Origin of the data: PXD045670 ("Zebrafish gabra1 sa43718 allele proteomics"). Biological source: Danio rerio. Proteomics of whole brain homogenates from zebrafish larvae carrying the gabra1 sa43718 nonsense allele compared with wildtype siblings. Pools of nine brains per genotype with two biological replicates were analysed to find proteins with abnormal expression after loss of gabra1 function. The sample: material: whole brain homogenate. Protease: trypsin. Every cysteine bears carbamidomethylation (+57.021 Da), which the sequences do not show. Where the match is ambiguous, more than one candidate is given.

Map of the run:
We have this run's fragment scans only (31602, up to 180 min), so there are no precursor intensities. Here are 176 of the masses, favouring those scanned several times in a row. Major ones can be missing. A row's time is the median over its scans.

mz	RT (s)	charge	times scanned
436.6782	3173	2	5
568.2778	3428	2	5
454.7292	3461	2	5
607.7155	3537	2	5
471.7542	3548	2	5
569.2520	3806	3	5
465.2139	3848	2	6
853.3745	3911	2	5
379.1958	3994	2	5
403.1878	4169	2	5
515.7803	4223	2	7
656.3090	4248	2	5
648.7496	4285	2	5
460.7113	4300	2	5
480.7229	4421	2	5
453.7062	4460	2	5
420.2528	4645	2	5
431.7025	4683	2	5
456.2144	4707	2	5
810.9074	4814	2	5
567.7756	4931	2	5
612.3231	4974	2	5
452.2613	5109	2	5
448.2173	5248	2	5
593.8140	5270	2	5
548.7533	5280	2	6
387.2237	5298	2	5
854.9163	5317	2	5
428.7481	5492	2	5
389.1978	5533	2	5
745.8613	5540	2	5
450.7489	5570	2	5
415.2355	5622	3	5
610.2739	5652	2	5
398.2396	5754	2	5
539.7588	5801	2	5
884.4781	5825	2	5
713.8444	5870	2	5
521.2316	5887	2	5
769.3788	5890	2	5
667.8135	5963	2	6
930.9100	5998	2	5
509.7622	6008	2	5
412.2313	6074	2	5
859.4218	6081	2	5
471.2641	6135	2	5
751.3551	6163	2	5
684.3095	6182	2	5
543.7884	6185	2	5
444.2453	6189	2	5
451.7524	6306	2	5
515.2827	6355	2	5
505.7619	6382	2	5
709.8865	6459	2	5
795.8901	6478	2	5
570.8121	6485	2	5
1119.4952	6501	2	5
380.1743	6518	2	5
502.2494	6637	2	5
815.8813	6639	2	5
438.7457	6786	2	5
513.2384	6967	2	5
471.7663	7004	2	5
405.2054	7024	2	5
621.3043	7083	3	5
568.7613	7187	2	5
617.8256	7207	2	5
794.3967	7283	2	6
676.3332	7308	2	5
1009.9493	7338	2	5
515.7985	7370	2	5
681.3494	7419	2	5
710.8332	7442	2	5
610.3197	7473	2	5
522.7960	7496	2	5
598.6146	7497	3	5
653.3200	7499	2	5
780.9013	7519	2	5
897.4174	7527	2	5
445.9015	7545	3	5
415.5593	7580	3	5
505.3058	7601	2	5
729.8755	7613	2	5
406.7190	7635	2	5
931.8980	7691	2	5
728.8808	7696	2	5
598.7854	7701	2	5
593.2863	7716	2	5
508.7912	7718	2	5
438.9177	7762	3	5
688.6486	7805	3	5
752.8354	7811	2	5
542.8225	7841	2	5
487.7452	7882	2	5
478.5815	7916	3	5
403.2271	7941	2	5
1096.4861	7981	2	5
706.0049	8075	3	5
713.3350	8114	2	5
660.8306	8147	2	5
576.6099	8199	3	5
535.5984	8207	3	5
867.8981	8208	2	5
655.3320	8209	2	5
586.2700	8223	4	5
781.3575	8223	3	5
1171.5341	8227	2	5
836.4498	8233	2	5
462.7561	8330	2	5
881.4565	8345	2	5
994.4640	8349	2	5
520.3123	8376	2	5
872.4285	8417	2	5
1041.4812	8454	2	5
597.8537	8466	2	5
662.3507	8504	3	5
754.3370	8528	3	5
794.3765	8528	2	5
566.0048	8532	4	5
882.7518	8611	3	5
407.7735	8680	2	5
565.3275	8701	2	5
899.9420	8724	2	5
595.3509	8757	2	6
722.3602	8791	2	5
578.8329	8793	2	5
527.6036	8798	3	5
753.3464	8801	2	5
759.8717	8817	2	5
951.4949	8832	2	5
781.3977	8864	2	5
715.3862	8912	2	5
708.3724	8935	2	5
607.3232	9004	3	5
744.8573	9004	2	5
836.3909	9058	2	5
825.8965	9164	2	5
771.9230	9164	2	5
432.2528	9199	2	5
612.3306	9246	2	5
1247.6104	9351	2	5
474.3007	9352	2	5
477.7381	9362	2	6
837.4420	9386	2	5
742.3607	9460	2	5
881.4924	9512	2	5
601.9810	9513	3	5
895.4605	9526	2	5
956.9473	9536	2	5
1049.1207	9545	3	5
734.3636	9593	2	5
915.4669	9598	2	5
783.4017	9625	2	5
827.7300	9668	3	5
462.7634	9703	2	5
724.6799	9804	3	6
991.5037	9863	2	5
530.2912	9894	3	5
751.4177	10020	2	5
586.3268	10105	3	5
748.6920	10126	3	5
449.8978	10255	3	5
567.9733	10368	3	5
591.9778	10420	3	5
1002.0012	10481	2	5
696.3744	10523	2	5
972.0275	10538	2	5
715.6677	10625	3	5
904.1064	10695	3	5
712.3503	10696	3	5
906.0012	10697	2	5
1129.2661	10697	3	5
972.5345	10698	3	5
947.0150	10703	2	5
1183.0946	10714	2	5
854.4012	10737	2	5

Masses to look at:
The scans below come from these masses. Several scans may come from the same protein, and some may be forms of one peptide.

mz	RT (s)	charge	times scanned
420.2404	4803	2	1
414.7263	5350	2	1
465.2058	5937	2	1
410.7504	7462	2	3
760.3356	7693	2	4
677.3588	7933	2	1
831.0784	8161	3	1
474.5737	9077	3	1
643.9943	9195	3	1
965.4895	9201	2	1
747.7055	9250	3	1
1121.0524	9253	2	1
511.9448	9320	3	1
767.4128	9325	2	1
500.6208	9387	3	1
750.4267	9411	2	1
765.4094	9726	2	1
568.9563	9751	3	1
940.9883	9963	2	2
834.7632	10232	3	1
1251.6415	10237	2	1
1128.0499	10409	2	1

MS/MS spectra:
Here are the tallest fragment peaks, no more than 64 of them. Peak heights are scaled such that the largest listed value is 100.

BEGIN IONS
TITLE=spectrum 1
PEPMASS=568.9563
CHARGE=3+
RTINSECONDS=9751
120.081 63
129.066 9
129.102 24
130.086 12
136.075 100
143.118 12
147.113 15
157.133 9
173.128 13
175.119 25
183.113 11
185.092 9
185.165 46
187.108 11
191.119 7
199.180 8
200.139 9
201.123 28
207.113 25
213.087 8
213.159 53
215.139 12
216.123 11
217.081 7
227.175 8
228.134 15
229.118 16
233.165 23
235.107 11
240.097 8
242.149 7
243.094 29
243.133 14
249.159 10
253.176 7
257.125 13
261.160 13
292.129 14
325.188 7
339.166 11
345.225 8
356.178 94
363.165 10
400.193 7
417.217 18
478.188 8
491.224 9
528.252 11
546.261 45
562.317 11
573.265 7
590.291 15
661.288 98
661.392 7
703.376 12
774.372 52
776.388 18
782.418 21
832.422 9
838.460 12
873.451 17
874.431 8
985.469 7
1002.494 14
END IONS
Rank 1: AYQQVLEVLDENQR [99%]
Peak annotations:
- 136.075: immonium Y
- 175.119: y1
- 207.113: a2
- 235.107: b2
- 363.165: b3
- 400.193: y3-NH3
- 417.217: y3
- 491.224: b4
- 528.252: y4-H2O
- 546.261: y4
- 573.265: b5-NH3
- 590.291: b5
- 661.288: y5
- 703.376: b6
- 774.372: y6
- 832.422: b7

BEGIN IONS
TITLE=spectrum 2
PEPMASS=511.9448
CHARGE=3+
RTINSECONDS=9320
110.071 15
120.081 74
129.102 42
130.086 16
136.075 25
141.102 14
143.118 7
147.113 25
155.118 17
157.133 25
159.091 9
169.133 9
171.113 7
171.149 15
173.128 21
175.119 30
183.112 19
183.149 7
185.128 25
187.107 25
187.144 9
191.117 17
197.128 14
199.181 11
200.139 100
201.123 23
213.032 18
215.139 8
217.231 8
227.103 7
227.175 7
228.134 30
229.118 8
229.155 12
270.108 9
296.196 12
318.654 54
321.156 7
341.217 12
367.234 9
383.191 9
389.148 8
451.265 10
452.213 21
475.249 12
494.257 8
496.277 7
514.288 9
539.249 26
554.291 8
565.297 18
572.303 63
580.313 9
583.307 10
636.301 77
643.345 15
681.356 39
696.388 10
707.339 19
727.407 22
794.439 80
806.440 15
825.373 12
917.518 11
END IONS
Rank 1: LAESLLSIAPSGM(ox)TK [99%]
Peak annotations:
- 129.102: y1-H2O
- 130.086: y1-NH3
- 147.113: y1
- 157.133: a2
- 185.128: b2
- 318.654: y6²⁺
- 383.191: b4-H2O
- 389.148: int(PSGM(ox))
- 452.213: y4
- 475.249: y5-CH4SO
- 496.277: b5-H2O
- 514.288: b5
- 539.249: y5
- 572.303: y6-CH4SO
- 636.301: y6
- 643.345: y7-CH4SO
- 696.388: b7-H2O
- 707.339: y7
Likely interfering peptide: NILTEIYR (2+), giving y1 175.119, b2 228.134, b3 341.217, y3 451.265, y5 681.356, y6 794.439

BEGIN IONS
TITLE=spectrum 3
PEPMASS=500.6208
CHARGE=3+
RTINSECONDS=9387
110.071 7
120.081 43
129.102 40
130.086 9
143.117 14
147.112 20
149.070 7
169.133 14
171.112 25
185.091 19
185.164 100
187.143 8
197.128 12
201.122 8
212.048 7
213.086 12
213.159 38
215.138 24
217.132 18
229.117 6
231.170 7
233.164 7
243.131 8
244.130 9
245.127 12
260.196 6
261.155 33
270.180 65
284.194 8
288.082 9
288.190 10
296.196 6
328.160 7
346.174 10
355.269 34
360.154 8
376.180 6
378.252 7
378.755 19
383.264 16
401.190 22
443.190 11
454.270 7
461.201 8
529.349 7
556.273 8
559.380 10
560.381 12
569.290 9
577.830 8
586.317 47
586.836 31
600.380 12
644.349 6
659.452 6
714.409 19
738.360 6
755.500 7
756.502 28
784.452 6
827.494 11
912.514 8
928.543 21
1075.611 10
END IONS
Rank 1: VIDPFTIKPLDNK [99%]
Peak annotations:
- 120.081: immonium F
- 129.102: y1-H2O
- 130.086: y1-NH3
- 147.112: y1
- 185.091: int(DP-CO)
- 185.164: a2
- 187.143: int(TI-CO)
- 197.128: int(TI-H2O)
- 201.122: int(ID-CO)
- 213.086: int(DP)
- 213.159: b2
- 215.138: int(TI)
- 217.132: int(PF-CO)
- 229.117: int(ID)
- 244.130: y2-NH3
- 245.127: int(PF)
- 261.155: y2
- 346.174: int(PFT)
- 360.154: int(DPF)
- 376.180: y3
- 461.201: int(DPFT)
- 569.290: y5-NH3
- 577.830: y10-H2O²⁺
- 586.317: y5
- 586.836: y10²⁺
- 644.349: y11²⁺
- 714.409: y6
- 827.494: y7
- 928.543: y8
- 1075.611: y9

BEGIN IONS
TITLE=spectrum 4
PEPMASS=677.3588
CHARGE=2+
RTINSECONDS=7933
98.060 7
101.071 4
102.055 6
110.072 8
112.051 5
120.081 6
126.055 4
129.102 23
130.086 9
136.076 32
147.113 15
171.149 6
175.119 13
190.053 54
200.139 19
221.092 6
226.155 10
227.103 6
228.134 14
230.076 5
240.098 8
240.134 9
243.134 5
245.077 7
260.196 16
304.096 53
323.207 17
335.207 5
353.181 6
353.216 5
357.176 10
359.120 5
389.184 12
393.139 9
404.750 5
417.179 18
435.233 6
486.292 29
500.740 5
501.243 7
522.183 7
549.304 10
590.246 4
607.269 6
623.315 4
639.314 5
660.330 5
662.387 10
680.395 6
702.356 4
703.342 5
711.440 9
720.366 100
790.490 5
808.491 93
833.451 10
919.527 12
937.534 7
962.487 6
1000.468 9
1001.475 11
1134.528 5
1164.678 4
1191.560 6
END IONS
Rank 1: (ac)-M(ox)NLEPPKPEIK [99%]
Peak annotations:
- 102.055: immonium E
- 129.102: y1-H2O
- 130.086: y1-NH3
- 147.113: y1
- 190.053: b1
- 200.139: int(NL-CO)
- 226.155: int(PK)
- 227.103: int(EP)
- 228.134: int(NL)
- 240.098: b2-CH4SO
- 243.134: int(LE)
- 260.196: y2
- 304.096: b2
- 323.207: int(PPK)
- 353.181: b3-CH4SO
- 357.176: int(NLE)
- 389.184: a3
- 404.750: y7²⁺
- 417.179: b3
- 486.292: y4
- 549.304: int(PPKPE)
- 662.387: int(PPKPEI)
- 711.440: y6
- 808.491: y7
- 919.527: y8-H2O
- 937.534: y8
Likely interfering peptide: YGGDEIPTSPYR (2+), giving y1 175.119, b2 221.092, b4 393.139, y3 435.233, b5 522.183, y5 623.315, y6 720.366, y7 833.451, y8 962.487, y11 1191.560

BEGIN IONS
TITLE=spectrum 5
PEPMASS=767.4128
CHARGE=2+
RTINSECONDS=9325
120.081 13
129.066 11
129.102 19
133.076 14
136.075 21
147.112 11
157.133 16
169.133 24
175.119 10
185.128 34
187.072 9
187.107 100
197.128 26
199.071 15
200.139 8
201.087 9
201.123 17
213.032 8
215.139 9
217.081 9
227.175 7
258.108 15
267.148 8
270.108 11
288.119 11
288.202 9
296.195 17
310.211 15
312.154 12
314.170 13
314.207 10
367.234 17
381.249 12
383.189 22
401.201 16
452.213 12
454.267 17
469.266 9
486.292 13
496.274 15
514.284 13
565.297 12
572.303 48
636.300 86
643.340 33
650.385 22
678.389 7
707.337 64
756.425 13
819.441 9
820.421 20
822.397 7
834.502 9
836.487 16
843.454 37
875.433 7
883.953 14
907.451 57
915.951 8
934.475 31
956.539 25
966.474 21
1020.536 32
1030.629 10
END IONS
The same neutral mass as scan 2, in a different charge state and at about the same time. Recurring here: scan 2's b2, b5, y1, y4, y6 and y7.
Rank 1: LAESLLSIAPSGM(ox)TK [99%]
Peak annotations:
- 129.102: y1-H2O
- 147.112: y1
- 157.133: a2
- 185.128: b2
- 270.108: int(AES-H2O)
- 288.119: int(AES)
- 296.195: int(SLL-H2O)
- 314.170: b3
- 314.207: int(SLL)
- 383.189: b4-H2O
- 401.201: b4
- 452.213: y4
- 486.292: a5
- 496.274: b5-H2O
- 514.284: b5
- 572.303: y6-CH4SO
- 636.300: y6
- 643.340: y7-CH4SO
- 707.337: y7
- 756.425: y8-CH4SO
- 820.421: y8
- 843.454: y9-CH4SO
- 907.451: y9
- 956.539: y10-CH4SO
- 1020.536: y10

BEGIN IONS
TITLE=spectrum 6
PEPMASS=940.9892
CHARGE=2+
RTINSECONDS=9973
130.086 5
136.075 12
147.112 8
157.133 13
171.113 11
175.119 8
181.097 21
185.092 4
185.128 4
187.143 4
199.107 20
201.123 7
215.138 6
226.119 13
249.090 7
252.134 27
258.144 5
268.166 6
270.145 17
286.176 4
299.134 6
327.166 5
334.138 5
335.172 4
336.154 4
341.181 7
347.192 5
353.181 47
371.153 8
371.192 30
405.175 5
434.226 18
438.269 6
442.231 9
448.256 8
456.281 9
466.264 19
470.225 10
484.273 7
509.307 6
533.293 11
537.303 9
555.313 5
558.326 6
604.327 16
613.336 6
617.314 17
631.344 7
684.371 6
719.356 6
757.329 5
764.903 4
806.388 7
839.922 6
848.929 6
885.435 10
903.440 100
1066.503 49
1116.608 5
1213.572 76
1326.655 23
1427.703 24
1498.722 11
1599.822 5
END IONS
Rank 1: AIPTATIFYPSDAVSAEK [98%]
Peak annotations:
- 130.086: y1-NH3
- 136.075: immonium Y
- 147.112: y1
- 157.133: a2
- 171.113: int(AV)
- 181.097: int(PT-H2O)
- 185.092: int(PS)
- 185.128: b2
- 187.143: int(TI-CO)
- 199.107: int(PT)
- 215.138: int(TI)
- 252.134: int(PTA-H2O)
- 258.144: y2-H2O
- 268.166: int(ATI-H2O)
- 270.145: int(PTA)
- 286.176: int(ATI)
- 347.192: y3
- 371.153: int(PSDA)
- 371.192: int(PTAT)
- 434.226: y4
- 470.225: int(PSDAV)
- 484.273: int(PTATI)
- 533.293: y5
- 537.303: b6-H2O
- 555.313: b6
- 604.327: y6
- 631.344: int(PTATIF)
- 719.356: y7
- 806.388: y8
- 839.922: y16-H2O²⁺
- 848.929: y16²⁺
- 885.435: y9-H2O
- 903.440: y9
- 1066.503: y10
- 1213.572: y11
- 1326.655: y12
- 1427.703: y13

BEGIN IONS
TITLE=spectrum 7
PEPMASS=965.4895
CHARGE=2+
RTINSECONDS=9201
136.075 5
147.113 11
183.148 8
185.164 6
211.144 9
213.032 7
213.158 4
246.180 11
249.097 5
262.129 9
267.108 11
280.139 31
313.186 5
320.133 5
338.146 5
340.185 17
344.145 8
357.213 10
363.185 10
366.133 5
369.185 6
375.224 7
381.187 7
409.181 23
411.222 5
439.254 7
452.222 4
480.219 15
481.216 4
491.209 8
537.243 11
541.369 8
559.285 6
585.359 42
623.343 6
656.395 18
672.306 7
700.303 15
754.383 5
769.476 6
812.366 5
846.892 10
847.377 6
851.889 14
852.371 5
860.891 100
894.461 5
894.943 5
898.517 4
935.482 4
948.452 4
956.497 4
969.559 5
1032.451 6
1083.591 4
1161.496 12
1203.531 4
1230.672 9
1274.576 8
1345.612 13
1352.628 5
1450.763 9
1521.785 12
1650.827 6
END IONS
Rank 1: AAHEAGYFNAEIAPIEVK [99%]
Peak annotations:
- 136.075: immonium Y
- 147.113: y1
- 183.148: int(PI-CO)
- 211.144: int(PI)
- 246.180: y2
- 249.097: int(HE-H2O)
- 262.129: b3-H2O
- 267.108: int(HE)
- 280.139: b3
- 320.133: int(AHE-H2O)
- 338.146: int(AHE)
- 340.185: int(PIE)
- 357.213: y3-H2O
- 375.224: y3
- 381.187: a4
- 409.181: b4
- 411.222: int(EIAP)
- 439.254: int(PIEV)
- 452.222: a5
- 480.219: b5
- 481.216: b9²⁺
- 537.243: b6
- 585.359: y5
- 656.395: y6
- 672.306: a7
- 700.303: b7
- 769.476: y7
- 847.377: b8
- 894.461: y16²⁺
- 898.517: y8
- 969.559: y9
- 1032.451: b10
- 1083.591: y10
- 1161.496: b11
- 1230.672: y11
- 1274.576: b12
- 1345.612: b13
- 1450.763: y13
- 1521.785: y14
- 1650.827: y15

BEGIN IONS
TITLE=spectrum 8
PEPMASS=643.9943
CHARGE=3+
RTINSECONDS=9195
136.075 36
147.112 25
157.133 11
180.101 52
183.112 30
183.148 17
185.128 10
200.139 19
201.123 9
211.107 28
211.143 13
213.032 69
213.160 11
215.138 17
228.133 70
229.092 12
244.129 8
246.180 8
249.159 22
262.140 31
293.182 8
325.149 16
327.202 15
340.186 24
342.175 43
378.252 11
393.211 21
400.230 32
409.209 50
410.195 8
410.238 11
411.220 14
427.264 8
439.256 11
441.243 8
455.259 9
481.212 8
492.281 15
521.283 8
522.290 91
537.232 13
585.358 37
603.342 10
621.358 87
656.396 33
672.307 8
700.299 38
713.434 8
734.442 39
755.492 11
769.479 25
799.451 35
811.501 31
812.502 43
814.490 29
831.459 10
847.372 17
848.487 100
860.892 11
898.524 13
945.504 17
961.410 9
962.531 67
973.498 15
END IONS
Same neutral mass as scan 7, in a different charge state and at about the same time. Recurring here: that scan's b8, b9²⁺, y1, y2, y5, y6, y7 and y8.
Rank 1: AAHEAGYFNAEIAPIEVK [99%]
Peak annotations:
- 136.075: immonium Y
- 147.112: y1
- 246.180: y2
- 293.182: y5²⁺
- 481.212: b9²⁺
- 537.232: b6
- 585.358: y5
- 656.396: y6
- 672.307: a7
- 700.299: b7
- 769.479: y7
- 847.372: b8
- 898.524: y8
- 961.410: b9

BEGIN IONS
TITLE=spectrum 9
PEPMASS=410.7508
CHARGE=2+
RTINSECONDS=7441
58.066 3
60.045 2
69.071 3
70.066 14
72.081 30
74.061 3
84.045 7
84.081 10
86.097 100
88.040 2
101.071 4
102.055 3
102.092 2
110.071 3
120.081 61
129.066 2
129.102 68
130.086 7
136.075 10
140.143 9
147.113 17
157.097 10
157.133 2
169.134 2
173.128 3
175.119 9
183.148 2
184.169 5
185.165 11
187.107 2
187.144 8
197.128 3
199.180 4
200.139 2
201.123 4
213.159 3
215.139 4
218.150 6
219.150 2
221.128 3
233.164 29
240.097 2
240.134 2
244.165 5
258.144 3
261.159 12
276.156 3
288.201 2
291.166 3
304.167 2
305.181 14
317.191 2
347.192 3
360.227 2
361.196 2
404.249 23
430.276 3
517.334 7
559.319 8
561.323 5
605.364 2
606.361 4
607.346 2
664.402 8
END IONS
Rank 1: GVFIVSAK [99%]
Peak annotations:
- 60.045: immonium S
- 72.081: immonium V
- 84.081: immonium K-NH3
- 86.097: immonium L/I
- 120.081: immonium F
- 129.102: a2
- 130.086: y1-NH3
- 147.113: y1
- 157.097: b2
- 185.165: int(IV-CO)
- 187.107: int(VS)
- 200.139: y2-H2O
- 201.123: y2-NH3
- 213.159: int(IV)
- 218.150: y2
- 233.164: int(FI-CO)
- 240.134: int(VSA-H2O)
- 258.144: int(VSA)
- 261.159: int(FI)
- 304.167: b3
- 305.181: y3
- 360.227: int(VFI)
- 404.249: y4
- 517.334: y5
- 664.402: y6

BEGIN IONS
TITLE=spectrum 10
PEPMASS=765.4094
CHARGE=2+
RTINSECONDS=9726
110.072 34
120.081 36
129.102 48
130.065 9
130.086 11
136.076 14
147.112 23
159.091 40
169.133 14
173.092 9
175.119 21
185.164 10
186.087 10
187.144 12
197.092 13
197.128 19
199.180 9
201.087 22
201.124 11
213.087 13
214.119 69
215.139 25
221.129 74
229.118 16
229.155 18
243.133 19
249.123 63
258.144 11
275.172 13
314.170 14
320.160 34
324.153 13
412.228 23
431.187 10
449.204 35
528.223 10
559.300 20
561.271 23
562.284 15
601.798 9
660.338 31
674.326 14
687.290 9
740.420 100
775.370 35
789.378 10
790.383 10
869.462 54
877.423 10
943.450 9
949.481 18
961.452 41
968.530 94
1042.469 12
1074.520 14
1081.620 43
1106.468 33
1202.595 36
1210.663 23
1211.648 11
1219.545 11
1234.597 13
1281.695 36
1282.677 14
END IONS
Rank 1: TFAEIVEPFHAIR [99%]
Peak annotations:
- 110.072: immonium H
- 120.081: immonium F
- 173.092: int(AE-CO)
- 175.119: y1
- 201.087: int(AE)
- 201.124: int(VE-CO)
- 215.139: int(EI-CO)
- 221.129: a2
- 229.118: int(VE)
- 243.133: int(EI)
- 249.123: b2
- 314.170: int(AEI)
- 320.160: b3
- 449.204: b4
- 562.284: b5
- 740.420: y6
- 869.462: y7
- 968.530: y8
- 1081.620: y9
- 1210.663: y10
- 1281.695: y11
Likely interfering peptide: KM(ox)DAVVEDSDLLWTDFHQK (3+), giving y1 147.112, y2 275.172, y3 412.228, y4 559.300, b5 561.271, b6 660.338, y5 674.326, y6 775.370, b7 789.378, y7 961.452, b10 1106.468, b11 1219.545

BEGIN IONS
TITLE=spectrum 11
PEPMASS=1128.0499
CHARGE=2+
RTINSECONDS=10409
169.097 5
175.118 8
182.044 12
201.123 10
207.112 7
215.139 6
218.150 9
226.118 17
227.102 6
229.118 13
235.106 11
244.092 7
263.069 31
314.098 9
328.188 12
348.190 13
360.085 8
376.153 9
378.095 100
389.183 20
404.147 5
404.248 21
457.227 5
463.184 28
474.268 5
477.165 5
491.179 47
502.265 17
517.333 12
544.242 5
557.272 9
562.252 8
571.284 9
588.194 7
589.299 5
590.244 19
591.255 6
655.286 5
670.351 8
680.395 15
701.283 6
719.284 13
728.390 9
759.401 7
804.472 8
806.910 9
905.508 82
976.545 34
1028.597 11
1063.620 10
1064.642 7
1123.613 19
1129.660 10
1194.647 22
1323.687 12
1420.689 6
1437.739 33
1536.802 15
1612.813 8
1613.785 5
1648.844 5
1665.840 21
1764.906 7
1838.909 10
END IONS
Rank 1: DM(ox)DLVEVNEAFAPQYLSVAK [99%]
Peak annotations:
- 169.097: int(AP)
- 201.123: y2-NH3
- 218.150: y2
- 226.118: int(PQ)
- 229.118: int(DL)
- 244.092: int(NE)
- 263.069: b2
- 314.098: b3-CH4SO
- 328.188: int(DLV)
- 360.085: b3-H2O
- 376.153: int(M(ox)DL)
- 378.095: b3
- 389.183: int(PQY)
- 404.248: y4
- 457.227: int(DLVE)
- 463.184: a4
- 491.179: b4
- 502.265: int(PQYL)
- 517.333: y5
- 562.252: a5
- 589.299: int(PQYLS)
- 590.244: b5
- 680.395: y6
- 701.283: b6-H2O
- 719.284: b6
- 905.508: y8
- 976.545: y9
- 1123.613: y10
- 1194.647: y11
- 1323.687: y12
- 1437.739: y13
- 1536.802: y14
- 1665.840: y15
- 1764.906: y16

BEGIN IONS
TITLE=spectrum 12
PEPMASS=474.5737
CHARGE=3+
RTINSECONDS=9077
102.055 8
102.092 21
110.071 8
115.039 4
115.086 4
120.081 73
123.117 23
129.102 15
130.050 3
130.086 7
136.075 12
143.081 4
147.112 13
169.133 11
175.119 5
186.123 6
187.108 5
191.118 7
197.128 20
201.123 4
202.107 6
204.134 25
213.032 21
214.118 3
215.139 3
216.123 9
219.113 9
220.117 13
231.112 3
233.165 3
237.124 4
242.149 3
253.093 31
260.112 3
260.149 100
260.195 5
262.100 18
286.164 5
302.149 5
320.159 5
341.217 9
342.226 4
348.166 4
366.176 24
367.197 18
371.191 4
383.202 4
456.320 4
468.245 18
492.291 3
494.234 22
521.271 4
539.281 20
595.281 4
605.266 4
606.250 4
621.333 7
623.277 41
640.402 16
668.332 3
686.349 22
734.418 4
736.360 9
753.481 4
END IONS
Rank 1: DHIQEIFATYGK [99%]
Peak annotations:
- 102.055: immonium E
- 110.071: immonium H
- 120.081: immonium F
- 129.102: y1-H2O
- 130.086: y1-NH3
- 136.075: immonium Y
- 147.112: y1
- 186.123: y2-H2O
- 187.108: y2-NH3
- 191.118: int(FA-CO)
- 204.134: y2
- 219.113: int(FA)
- 242.149: int(IQ)
- 253.093: b2
- 302.149: int(FAT-H2O)
- 320.159: int(FAT)
- 348.166: b3-H2O
- 366.176: b3
- 367.197: y3
- 371.191: int(IQE)
- 468.245: y4
- 494.234: b4
- 521.271: y5-H2O
- 539.281: y5
- 595.281: a5
- 605.266: b5-H2O
- 606.250: b5-NH3
- 623.277: b5
- 668.332: y6-H2O
- 686.349: y6
- 736.360: b6

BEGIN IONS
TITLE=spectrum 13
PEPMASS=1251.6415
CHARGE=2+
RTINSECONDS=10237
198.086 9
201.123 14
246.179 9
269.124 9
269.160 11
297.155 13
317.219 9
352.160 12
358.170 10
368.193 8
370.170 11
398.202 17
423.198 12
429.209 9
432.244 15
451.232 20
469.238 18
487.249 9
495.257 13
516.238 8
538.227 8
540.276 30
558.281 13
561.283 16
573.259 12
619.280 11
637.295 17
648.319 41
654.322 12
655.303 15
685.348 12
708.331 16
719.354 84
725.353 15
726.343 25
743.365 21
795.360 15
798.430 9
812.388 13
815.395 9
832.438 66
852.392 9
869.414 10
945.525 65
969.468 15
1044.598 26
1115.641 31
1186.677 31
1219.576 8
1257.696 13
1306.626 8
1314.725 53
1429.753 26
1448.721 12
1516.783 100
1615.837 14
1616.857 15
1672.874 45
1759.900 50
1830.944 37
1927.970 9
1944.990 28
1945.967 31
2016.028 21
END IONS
Rank 1: GGTVTAANASGVSDGAAAVIIASEDAVK [99%]
Peak annotations:
- 198.086: b3-H2O
- 201.123: int(TV)
- 246.179: y2
- 297.155: b4-H2O
- 317.219: y3
- 358.170: int(TAAN)
- 398.202: b5-H2O
- 432.244: y4
- 469.238: b6-H2O
- 487.249: b6
- 540.276: b7-H2O
- 558.281: b7
- 561.283: y5
- 648.319: y6
- 654.322: b8-H2O
- 655.303: b8-NH3
- 719.354: y7
- 725.353: b9-H2O
- 726.343: b9-NH3
- 743.365: b9
- 812.388: b10-H2O
- 832.438: y8
- 869.414: b11-H2O
- 945.525: y9
- 969.468: b12-NH3
- 1044.598: y10
- 1115.641: y11
- 1186.677: y12
- 1257.696: y13
- 1314.725: y14
- 1429.753: y15
- 1516.783: y16
- 1615.837: y17
- 1672.874: y18
- 1759.900: y19
- 1830.944: y20
- 1927.970: y21-NH3
- 1944.990: y21
- 2016.028: y22

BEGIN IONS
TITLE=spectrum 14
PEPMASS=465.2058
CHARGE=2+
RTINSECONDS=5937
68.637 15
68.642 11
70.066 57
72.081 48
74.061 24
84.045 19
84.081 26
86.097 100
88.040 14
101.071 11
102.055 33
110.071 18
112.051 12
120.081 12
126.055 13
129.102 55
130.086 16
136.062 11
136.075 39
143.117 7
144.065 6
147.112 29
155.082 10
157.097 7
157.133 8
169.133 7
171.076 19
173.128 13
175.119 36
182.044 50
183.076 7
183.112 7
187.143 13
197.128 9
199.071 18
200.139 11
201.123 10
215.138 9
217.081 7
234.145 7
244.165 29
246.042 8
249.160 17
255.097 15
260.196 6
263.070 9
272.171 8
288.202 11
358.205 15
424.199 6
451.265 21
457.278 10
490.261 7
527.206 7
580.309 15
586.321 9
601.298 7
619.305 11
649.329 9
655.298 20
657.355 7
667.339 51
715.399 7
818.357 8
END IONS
Rank 1: DM(ox)SEYIR [90%]; else DM(ox)SEYLR [10%]
These differ only by I and L, which have the same mass.
Peak annotations (best match):
- 84.045: immonium E-H2O
- 86.097: immonium L/I
- 88.040: a1
- 102.055: immonium E
- 136.075: immonium Y
- 175.119: y1
- 199.071: b2-CH4SO
- 263.070: b2
- 288.202: y2
- 451.265: y3
- 580.309: y4
- 649.329: y5-H2O
- 667.339: y5

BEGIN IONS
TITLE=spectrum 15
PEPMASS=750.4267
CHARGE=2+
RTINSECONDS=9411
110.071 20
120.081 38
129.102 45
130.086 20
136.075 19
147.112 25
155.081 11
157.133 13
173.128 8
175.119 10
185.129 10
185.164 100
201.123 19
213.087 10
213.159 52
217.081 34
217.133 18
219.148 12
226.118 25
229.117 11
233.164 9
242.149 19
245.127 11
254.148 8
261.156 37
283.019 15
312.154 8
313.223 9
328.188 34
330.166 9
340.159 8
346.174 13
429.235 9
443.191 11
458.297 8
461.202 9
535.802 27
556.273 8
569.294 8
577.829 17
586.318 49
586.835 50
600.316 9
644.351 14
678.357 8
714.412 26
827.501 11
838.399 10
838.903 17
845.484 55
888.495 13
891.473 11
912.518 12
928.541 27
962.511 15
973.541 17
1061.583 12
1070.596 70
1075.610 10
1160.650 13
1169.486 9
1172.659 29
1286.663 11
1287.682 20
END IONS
Same neutral mass as scan 3, at another charge and at about the same time. Recurring here: scan 3's y2, y5, y6, y7, y8, y9, y10²⁺ and y11²⁺.
Rank 1: VIDPFTIKPLDNK [99%]
Peak annotations:
- 120.081: immonium F
- 129.102: y1-H2O
- 130.086: y1-NH3
- 147.112: y1
- 185.164: a2
- 201.123: int(ID-CO)
- 213.087: int(DP)
- 213.159: b2
- 217.133: int(PF-CO)
- 229.117: int(ID)
- 245.127: int(PF)
- 261.156: y2
- 328.188: b3
- 346.174: int(PFT)
- 461.202: int(DPFT)
- 569.294: y5-NH3
- 577.829: y10-H2O²⁺
- 586.318: y5
- 586.835: y10²⁺
- 644.351: y11²⁺
- 714.412: y6
- 827.501: y7
- 928.541: y8
- 1075.610: y9
- 1172.659: y10
- 1287.682: y11
Likely interfering peptide: AIGVVVATGVSTEIGK (2+), giving b2 185.129, b3 242.149, y9 891.473, y10 962.511, y11 1061.583, y12 1160.650

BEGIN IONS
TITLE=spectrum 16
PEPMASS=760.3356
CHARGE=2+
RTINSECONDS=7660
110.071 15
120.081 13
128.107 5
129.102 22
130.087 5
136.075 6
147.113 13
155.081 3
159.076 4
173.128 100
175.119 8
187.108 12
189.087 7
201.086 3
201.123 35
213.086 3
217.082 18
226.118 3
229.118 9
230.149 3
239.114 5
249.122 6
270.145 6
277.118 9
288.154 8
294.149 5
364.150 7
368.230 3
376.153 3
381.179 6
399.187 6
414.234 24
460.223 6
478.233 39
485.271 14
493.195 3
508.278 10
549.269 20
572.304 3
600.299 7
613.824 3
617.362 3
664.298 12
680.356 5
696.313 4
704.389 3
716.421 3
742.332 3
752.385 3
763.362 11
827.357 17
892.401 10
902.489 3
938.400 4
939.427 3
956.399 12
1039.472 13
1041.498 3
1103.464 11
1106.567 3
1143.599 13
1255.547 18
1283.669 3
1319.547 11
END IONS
Rank 1: TVSEFEYDAPSM(ox)K [99%]
Peak annotations:
- 120.081: immonium F
- 129.102: y1-H2O
- 130.087: y1-NH3
- 136.075: immonium Y
- 147.113: y1
- 173.128: a2
- 187.108: int(VS)
- 189.087: int(SE-CO)
- 201.123: b2
- 217.082: int(SE)
- 230.149: y2-CH4SO
- 270.145: b3-H2O
- 277.118: y2-NH3
- 288.154: b3
- 294.149: y2
- 364.150: y3-NH3
- 381.179: y3
- 399.187: b4-H2O
- 414.234: y4-CH4SO
- 460.223: y4-H2O
- 478.233: y4
- 485.271: y5-CH4SO
- 493.195: int(SEFE)
- 549.269: y5
- 600.299: y6-CH4SO
- 664.298: y6
- 763.362: y7-CH4SO
- 827.357: y7
- 892.401: y8-CH4SO
- 938.400: y8-H2O
- 956.399: y8
- 1039.472: y9-CH4SO
- 1103.464: y9
- 1255.547: y11-CH4SO
- 1319.547: y11

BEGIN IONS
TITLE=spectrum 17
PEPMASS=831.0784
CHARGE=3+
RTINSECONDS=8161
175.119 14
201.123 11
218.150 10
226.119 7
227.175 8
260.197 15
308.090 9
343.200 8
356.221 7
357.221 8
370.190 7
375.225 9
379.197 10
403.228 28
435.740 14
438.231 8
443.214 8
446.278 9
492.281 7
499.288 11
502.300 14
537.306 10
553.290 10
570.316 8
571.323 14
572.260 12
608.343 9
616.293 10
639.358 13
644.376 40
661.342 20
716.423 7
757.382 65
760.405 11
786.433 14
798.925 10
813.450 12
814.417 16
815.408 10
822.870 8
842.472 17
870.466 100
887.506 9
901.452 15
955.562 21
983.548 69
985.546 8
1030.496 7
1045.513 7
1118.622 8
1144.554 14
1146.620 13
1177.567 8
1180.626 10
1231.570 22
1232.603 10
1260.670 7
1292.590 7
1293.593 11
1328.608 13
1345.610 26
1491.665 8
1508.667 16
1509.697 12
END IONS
Rank 1: TTRPETAIIYNSNEDFHVGQAK [99%]
Peak annotations:
- 201.123: y2-NH3
- 218.150: y2
- 227.175: int(II)
- 370.190: b7-H2O²⁺
- 379.197: b7²⁺
- 403.228: y4
- 435.740: b8²⁺
- 492.281: b9²⁺
- 502.300: y5
- 616.293: y11²⁺
- 639.358: y6
- 757.382: b7
- 786.433: y7
- 842.472: a8
- 870.466: b8
- 901.452: y8
- 955.562: a9
- 983.548: b9
- 1030.496: y9
- 1118.622: a10
- 1144.554: y10
- 1146.620: b10
- 1231.570: y11
- 1260.670: b11
- 1328.608: y12-NH3
- 1345.610: y12
- 1491.665: y13-NH3
- 1508.667: y13

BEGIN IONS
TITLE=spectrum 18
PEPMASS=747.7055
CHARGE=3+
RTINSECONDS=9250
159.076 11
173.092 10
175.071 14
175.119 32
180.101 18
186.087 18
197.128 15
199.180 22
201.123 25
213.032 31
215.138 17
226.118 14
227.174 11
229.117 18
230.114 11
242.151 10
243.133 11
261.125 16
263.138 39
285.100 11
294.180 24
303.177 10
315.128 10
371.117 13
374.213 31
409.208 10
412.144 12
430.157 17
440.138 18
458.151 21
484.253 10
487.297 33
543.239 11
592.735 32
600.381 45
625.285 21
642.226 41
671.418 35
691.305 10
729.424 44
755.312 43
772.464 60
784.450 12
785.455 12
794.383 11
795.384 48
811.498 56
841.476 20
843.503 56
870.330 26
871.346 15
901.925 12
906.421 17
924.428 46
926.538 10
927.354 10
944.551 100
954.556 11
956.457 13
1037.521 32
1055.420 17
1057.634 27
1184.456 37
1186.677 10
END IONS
Rank 1: HM(ox)DGGQIDGQEITATAILAQR [99%]
Peak annotations:
- 173.092: int(TA)
- 175.119: y1
- 186.087: int(GQ)
- 197.128: int(IT-H2O)
- 199.180: int(IL-CO)
- 201.123: int(ID-CO)
- 215.138: int(IT)
- 227.174: int(IL)
- 229.117: int(ID)
- 242.151: int(QI)
- 243.133: int(EI)
- 285.100: b2
- 303.177: y2
- 315.128: int(GQE)
- 374.213: y3
- 430.157: int(DGQE)
- 487.297: y4
- 592.735: b11²⁺
- 600.381: y5
- 642.226: b6
- 671.418: y6
- 755.312: b7
- 772.464: y7
- 843.503: y8
- 870.330: b8
- 926.538: y9-H2O
- 927.354: b9
- 944.551: y9
- 1055.420: b10
- 1057.634: y10
- 1184.456: b11
- 1186.677: y11

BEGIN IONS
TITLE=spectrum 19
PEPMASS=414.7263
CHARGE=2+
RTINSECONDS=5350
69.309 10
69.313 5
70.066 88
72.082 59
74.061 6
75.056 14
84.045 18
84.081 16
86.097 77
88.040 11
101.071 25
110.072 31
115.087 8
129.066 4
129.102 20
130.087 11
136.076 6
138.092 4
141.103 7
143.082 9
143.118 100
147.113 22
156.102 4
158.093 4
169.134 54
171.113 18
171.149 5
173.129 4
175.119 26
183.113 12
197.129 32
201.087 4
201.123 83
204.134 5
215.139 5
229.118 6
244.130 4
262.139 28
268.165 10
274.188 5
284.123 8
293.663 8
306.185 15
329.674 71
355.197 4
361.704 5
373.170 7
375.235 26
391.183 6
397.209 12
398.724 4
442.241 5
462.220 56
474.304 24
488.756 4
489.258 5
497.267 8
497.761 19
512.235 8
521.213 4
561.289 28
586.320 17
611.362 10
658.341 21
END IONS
Rank 1: GIPVAEDK [99%]
Peak annotations:
- 70.066: immonium P
- 72.082: immonium V
- 84.045: immonium E-H2O
- 84.081: immonium K-NH3
- 86.097: immonium L/I
- 88.040: immonium D
- 129.102: y1-H2O
- 130.087: y1-NH3
- 143.118: a2
- 147.113: y1
- 169.134: int(PV-CO)
- 171.113: b2
- 197.129: int(PV)
- 201.087: int(AE)
- 244.130: y2-H2O
- 262.139: y2
- 268.165: b3
- 329.674: y6²⁺
- 373.170: y3-H2O
- 391.183: y3
- 397.209: int(PVAE)
- 462.220: y4
- 512.235: int(PVAED)
- 561.289: y5
- 658.341: y6

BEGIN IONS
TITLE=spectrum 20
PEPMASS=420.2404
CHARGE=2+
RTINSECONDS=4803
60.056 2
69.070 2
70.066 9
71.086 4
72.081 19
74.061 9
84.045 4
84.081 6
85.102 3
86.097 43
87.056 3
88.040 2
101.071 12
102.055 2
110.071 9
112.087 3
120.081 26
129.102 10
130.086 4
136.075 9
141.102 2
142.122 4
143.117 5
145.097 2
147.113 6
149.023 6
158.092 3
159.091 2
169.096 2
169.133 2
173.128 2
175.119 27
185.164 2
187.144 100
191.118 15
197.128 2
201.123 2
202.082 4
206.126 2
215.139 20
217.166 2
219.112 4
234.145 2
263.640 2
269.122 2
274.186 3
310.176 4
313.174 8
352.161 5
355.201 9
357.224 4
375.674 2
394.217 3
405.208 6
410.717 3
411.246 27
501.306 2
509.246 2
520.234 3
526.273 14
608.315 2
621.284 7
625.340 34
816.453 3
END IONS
Rank 1: TIVDHVR [99%]
Peak annotations:
- 72.081: immonium V
- 74.061: a1
- 86.097: immonium L/I
- 88.040: immonium D
- 110.071: immonium H
- 112.087: immonium R-NH3
- 158.092: y1-NH3
- 175.119: y1
- 187.144: a2
- 197.128: b2-H2O
- 215.139: b2
- 263.640: y4²⁺
- 274.186: y2
- 313.174: y5²⁺
- 352.161: int(VDH)
- 394.217: y3-NH3
- 411.246: y3
- 509.246: y4-NH3
- 526.273: y4
- 608.315: y5-NH3
- 625.340: y5

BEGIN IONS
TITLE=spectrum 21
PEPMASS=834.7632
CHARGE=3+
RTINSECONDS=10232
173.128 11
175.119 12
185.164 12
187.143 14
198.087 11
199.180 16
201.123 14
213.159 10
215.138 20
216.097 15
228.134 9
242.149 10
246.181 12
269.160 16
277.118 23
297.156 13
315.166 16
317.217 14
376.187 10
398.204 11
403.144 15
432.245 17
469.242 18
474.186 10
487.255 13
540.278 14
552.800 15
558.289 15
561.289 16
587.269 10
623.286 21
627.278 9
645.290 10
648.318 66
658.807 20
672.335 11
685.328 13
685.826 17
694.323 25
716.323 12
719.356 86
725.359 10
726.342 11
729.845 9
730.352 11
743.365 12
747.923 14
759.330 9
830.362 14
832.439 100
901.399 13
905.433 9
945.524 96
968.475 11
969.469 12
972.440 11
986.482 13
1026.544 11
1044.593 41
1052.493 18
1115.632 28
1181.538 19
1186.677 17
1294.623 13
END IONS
Same neutral mass as scan 13, in a different charge state and at about the same time. Recurring here: that scan's y5, y6, y7, y8, y9, y10, y11 and y12.
Rank 1: GGTVTAANASGVSDGAAAVIIASEDAVK [99%]
Peak annotations:
- 173.128: int(TV-CO)
- 185.164: int(VI-CO)
- 198.087: b3-H2O
- 201.123: int(TV)
- 213.159: int(VI)
- 216.097: b3
- 242.149: int(AAV)
- 246.181: y2
- 297.156: b4-H2O
- 315.166: b4
- 317.217: y3
- 398.204: b5-H2O
- 403.144: int(ASED)
- 432.245: y4
- 469.242: b6-H2O
- 487.255: b6
- 540.278: b7-H2O
- 558.289: b7
- 561.289: y5
- 648.318: y6
- 672.335: b8
- 719.356: y7
- 725.359: b9-H2O
- 726.342: b9-NH3
- 743.365: b9
- 832.439: y8
- 945.524: y9
- 968.475: b12-H2O
- 969.469: b12-NH3
- 986.482: b12
- 1044.593: y10
- 1115.632: y11
- 1186.677: y12

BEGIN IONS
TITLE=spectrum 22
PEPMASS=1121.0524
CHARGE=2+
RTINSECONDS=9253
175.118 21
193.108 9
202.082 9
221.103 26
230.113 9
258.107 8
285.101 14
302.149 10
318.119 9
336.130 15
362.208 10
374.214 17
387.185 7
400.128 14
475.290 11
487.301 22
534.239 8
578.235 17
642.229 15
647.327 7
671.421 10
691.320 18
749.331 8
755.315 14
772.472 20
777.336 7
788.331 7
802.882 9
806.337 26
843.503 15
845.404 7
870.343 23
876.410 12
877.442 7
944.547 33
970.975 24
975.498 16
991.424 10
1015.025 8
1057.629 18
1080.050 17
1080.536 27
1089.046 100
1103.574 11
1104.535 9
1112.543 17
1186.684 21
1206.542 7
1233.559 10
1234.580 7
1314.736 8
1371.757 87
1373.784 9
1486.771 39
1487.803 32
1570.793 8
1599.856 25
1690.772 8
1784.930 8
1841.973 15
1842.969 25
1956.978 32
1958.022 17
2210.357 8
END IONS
Same neutral mass as scan 18, in a different charge state and at about the same time. Recurring here: that scan's y3, y4, y6, y7, y8, y9, y10 and y11.
Rank 1: HM(ox)DGGQIDGQEITATAILAQR [99%]
Peak annotations:
- 175.118: y1
- 221.103: b2-CH4SO
- 230.113: int(QE-CO)
- 258.107: int(QE)
- 285.101: b2
- 336.130: b3-CH4SO
- 374.214: y3
- 400.128: b3
- 487.301: y4
- 578.235: b6-CH4SO
- 642.229: b6
- 671.421: y6
- 755.315: b7
- 772.472: y7
- 777.336: b15-NH3²⁺
- 806.337: b8-CH4SO
- 843.503: y8
- 870.343: b8
- 944.547: y9
- 991.424: b10-CH4SO
- 1057.629: y10
- 1089.046: precursor-CH4SO²⁺
- 1112.543: precursor-NH3²⁺
- 1186.684: y11
- 1314.736: y12
- 1371.757: y13
- 1486.771: y14
- 1599.856: y15
- 1784.930: y17
- 1841.973: y18
- 1842.969: y18 iso1
- 1956.978: y19

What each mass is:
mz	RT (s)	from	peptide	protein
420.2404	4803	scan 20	TIVDHVR	tkta
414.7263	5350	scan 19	GIPVAEDK	tkta
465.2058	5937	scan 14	DM(ox)SEYIR	ndufc2
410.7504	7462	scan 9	GVFIVSAK	acaa2
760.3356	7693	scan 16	TVSEFEYDAPSM(ox)K	abat
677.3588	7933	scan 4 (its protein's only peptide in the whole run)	(ac)-M(ox)NLEPPKPEIK	pde6gb (rests on one peptide)
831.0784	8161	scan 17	TTRPETAIIYNSNEDFHVGQAK	tkta
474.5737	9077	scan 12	DHIQEIFATYGK	rnps1
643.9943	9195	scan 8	AAHEAGYFNAEIAPIEVK	acaa2
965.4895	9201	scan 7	AAHEAGYFNAEIAPIEVK	acaa2
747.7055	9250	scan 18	HM(ox)DGGQIDGQEITATAILAQR	rnps1
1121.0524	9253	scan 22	HM(ox)DGGQIDGQEITATAILAQR	rnps1
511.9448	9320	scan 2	LAESLLSIAPSGM(ox)TK	abat
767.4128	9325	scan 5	LAESLLSIAPSGM(ox)TK	abat
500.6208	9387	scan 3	VIDPFTIKPLDNK	tkta
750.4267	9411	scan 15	VIDPFTIKPLDNK	tkta
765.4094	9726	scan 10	TFAEIVEPFHAIR	ndufc2
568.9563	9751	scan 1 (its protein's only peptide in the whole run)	AYQQVLEVLDENQR	mffa (rests on one peptide)
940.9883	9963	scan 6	AIPTATIFYPSDAVSAEK	tkta
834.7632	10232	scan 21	GGTVTAANASGVSDGAAAVIIASEDAVK	acaa2
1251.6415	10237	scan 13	GGTVTAANASGVSDGAAAVIIASEDAVK	acaa2
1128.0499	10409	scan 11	DM(ox)DLVEVNEAFAPQYLSVAK	acaa2

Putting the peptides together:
- Scans 2, 5 and 16: 2 peptides of 4-aminobutyrate aminotransferase, mitochondrial isoform X1 (abat, A0AC58IH31). These scans cover residues 35-47 and 143-157 of its 500 residues.
- Scans 3, 6, 15, 17, 19 and 20: 5 peptides of Transketolase (tkta, E7F8S4). These scans cover residues 247-254, 440-457, 473-494 and 532-551 of its 628 residues.
- Scans 7, 8, 9, 11, 13 and 21: 4 peptides of 3-ketoacyl-CoA thiolase, mitochondrial (acaa2, Q7ZVG1). These scans cover residues 6-13, 192-209, 242-269 and 313-332 of its 397 residues.
- Scans 10 and 14: 2 peptides of NADH dehydrogenase [ubiquinone] 1 subunit C2 (ndufc2, Q5BJK4). These scans cover residues 79-85 and 98-110 of its 110 residues.
- Scans 12, 18 and 22: 2 peptides of RNA-binding protein with serine-rich domain 1 (rnps1, Q6PG31). These scans cover residues 151-162 and 198-218 of its 283 residues.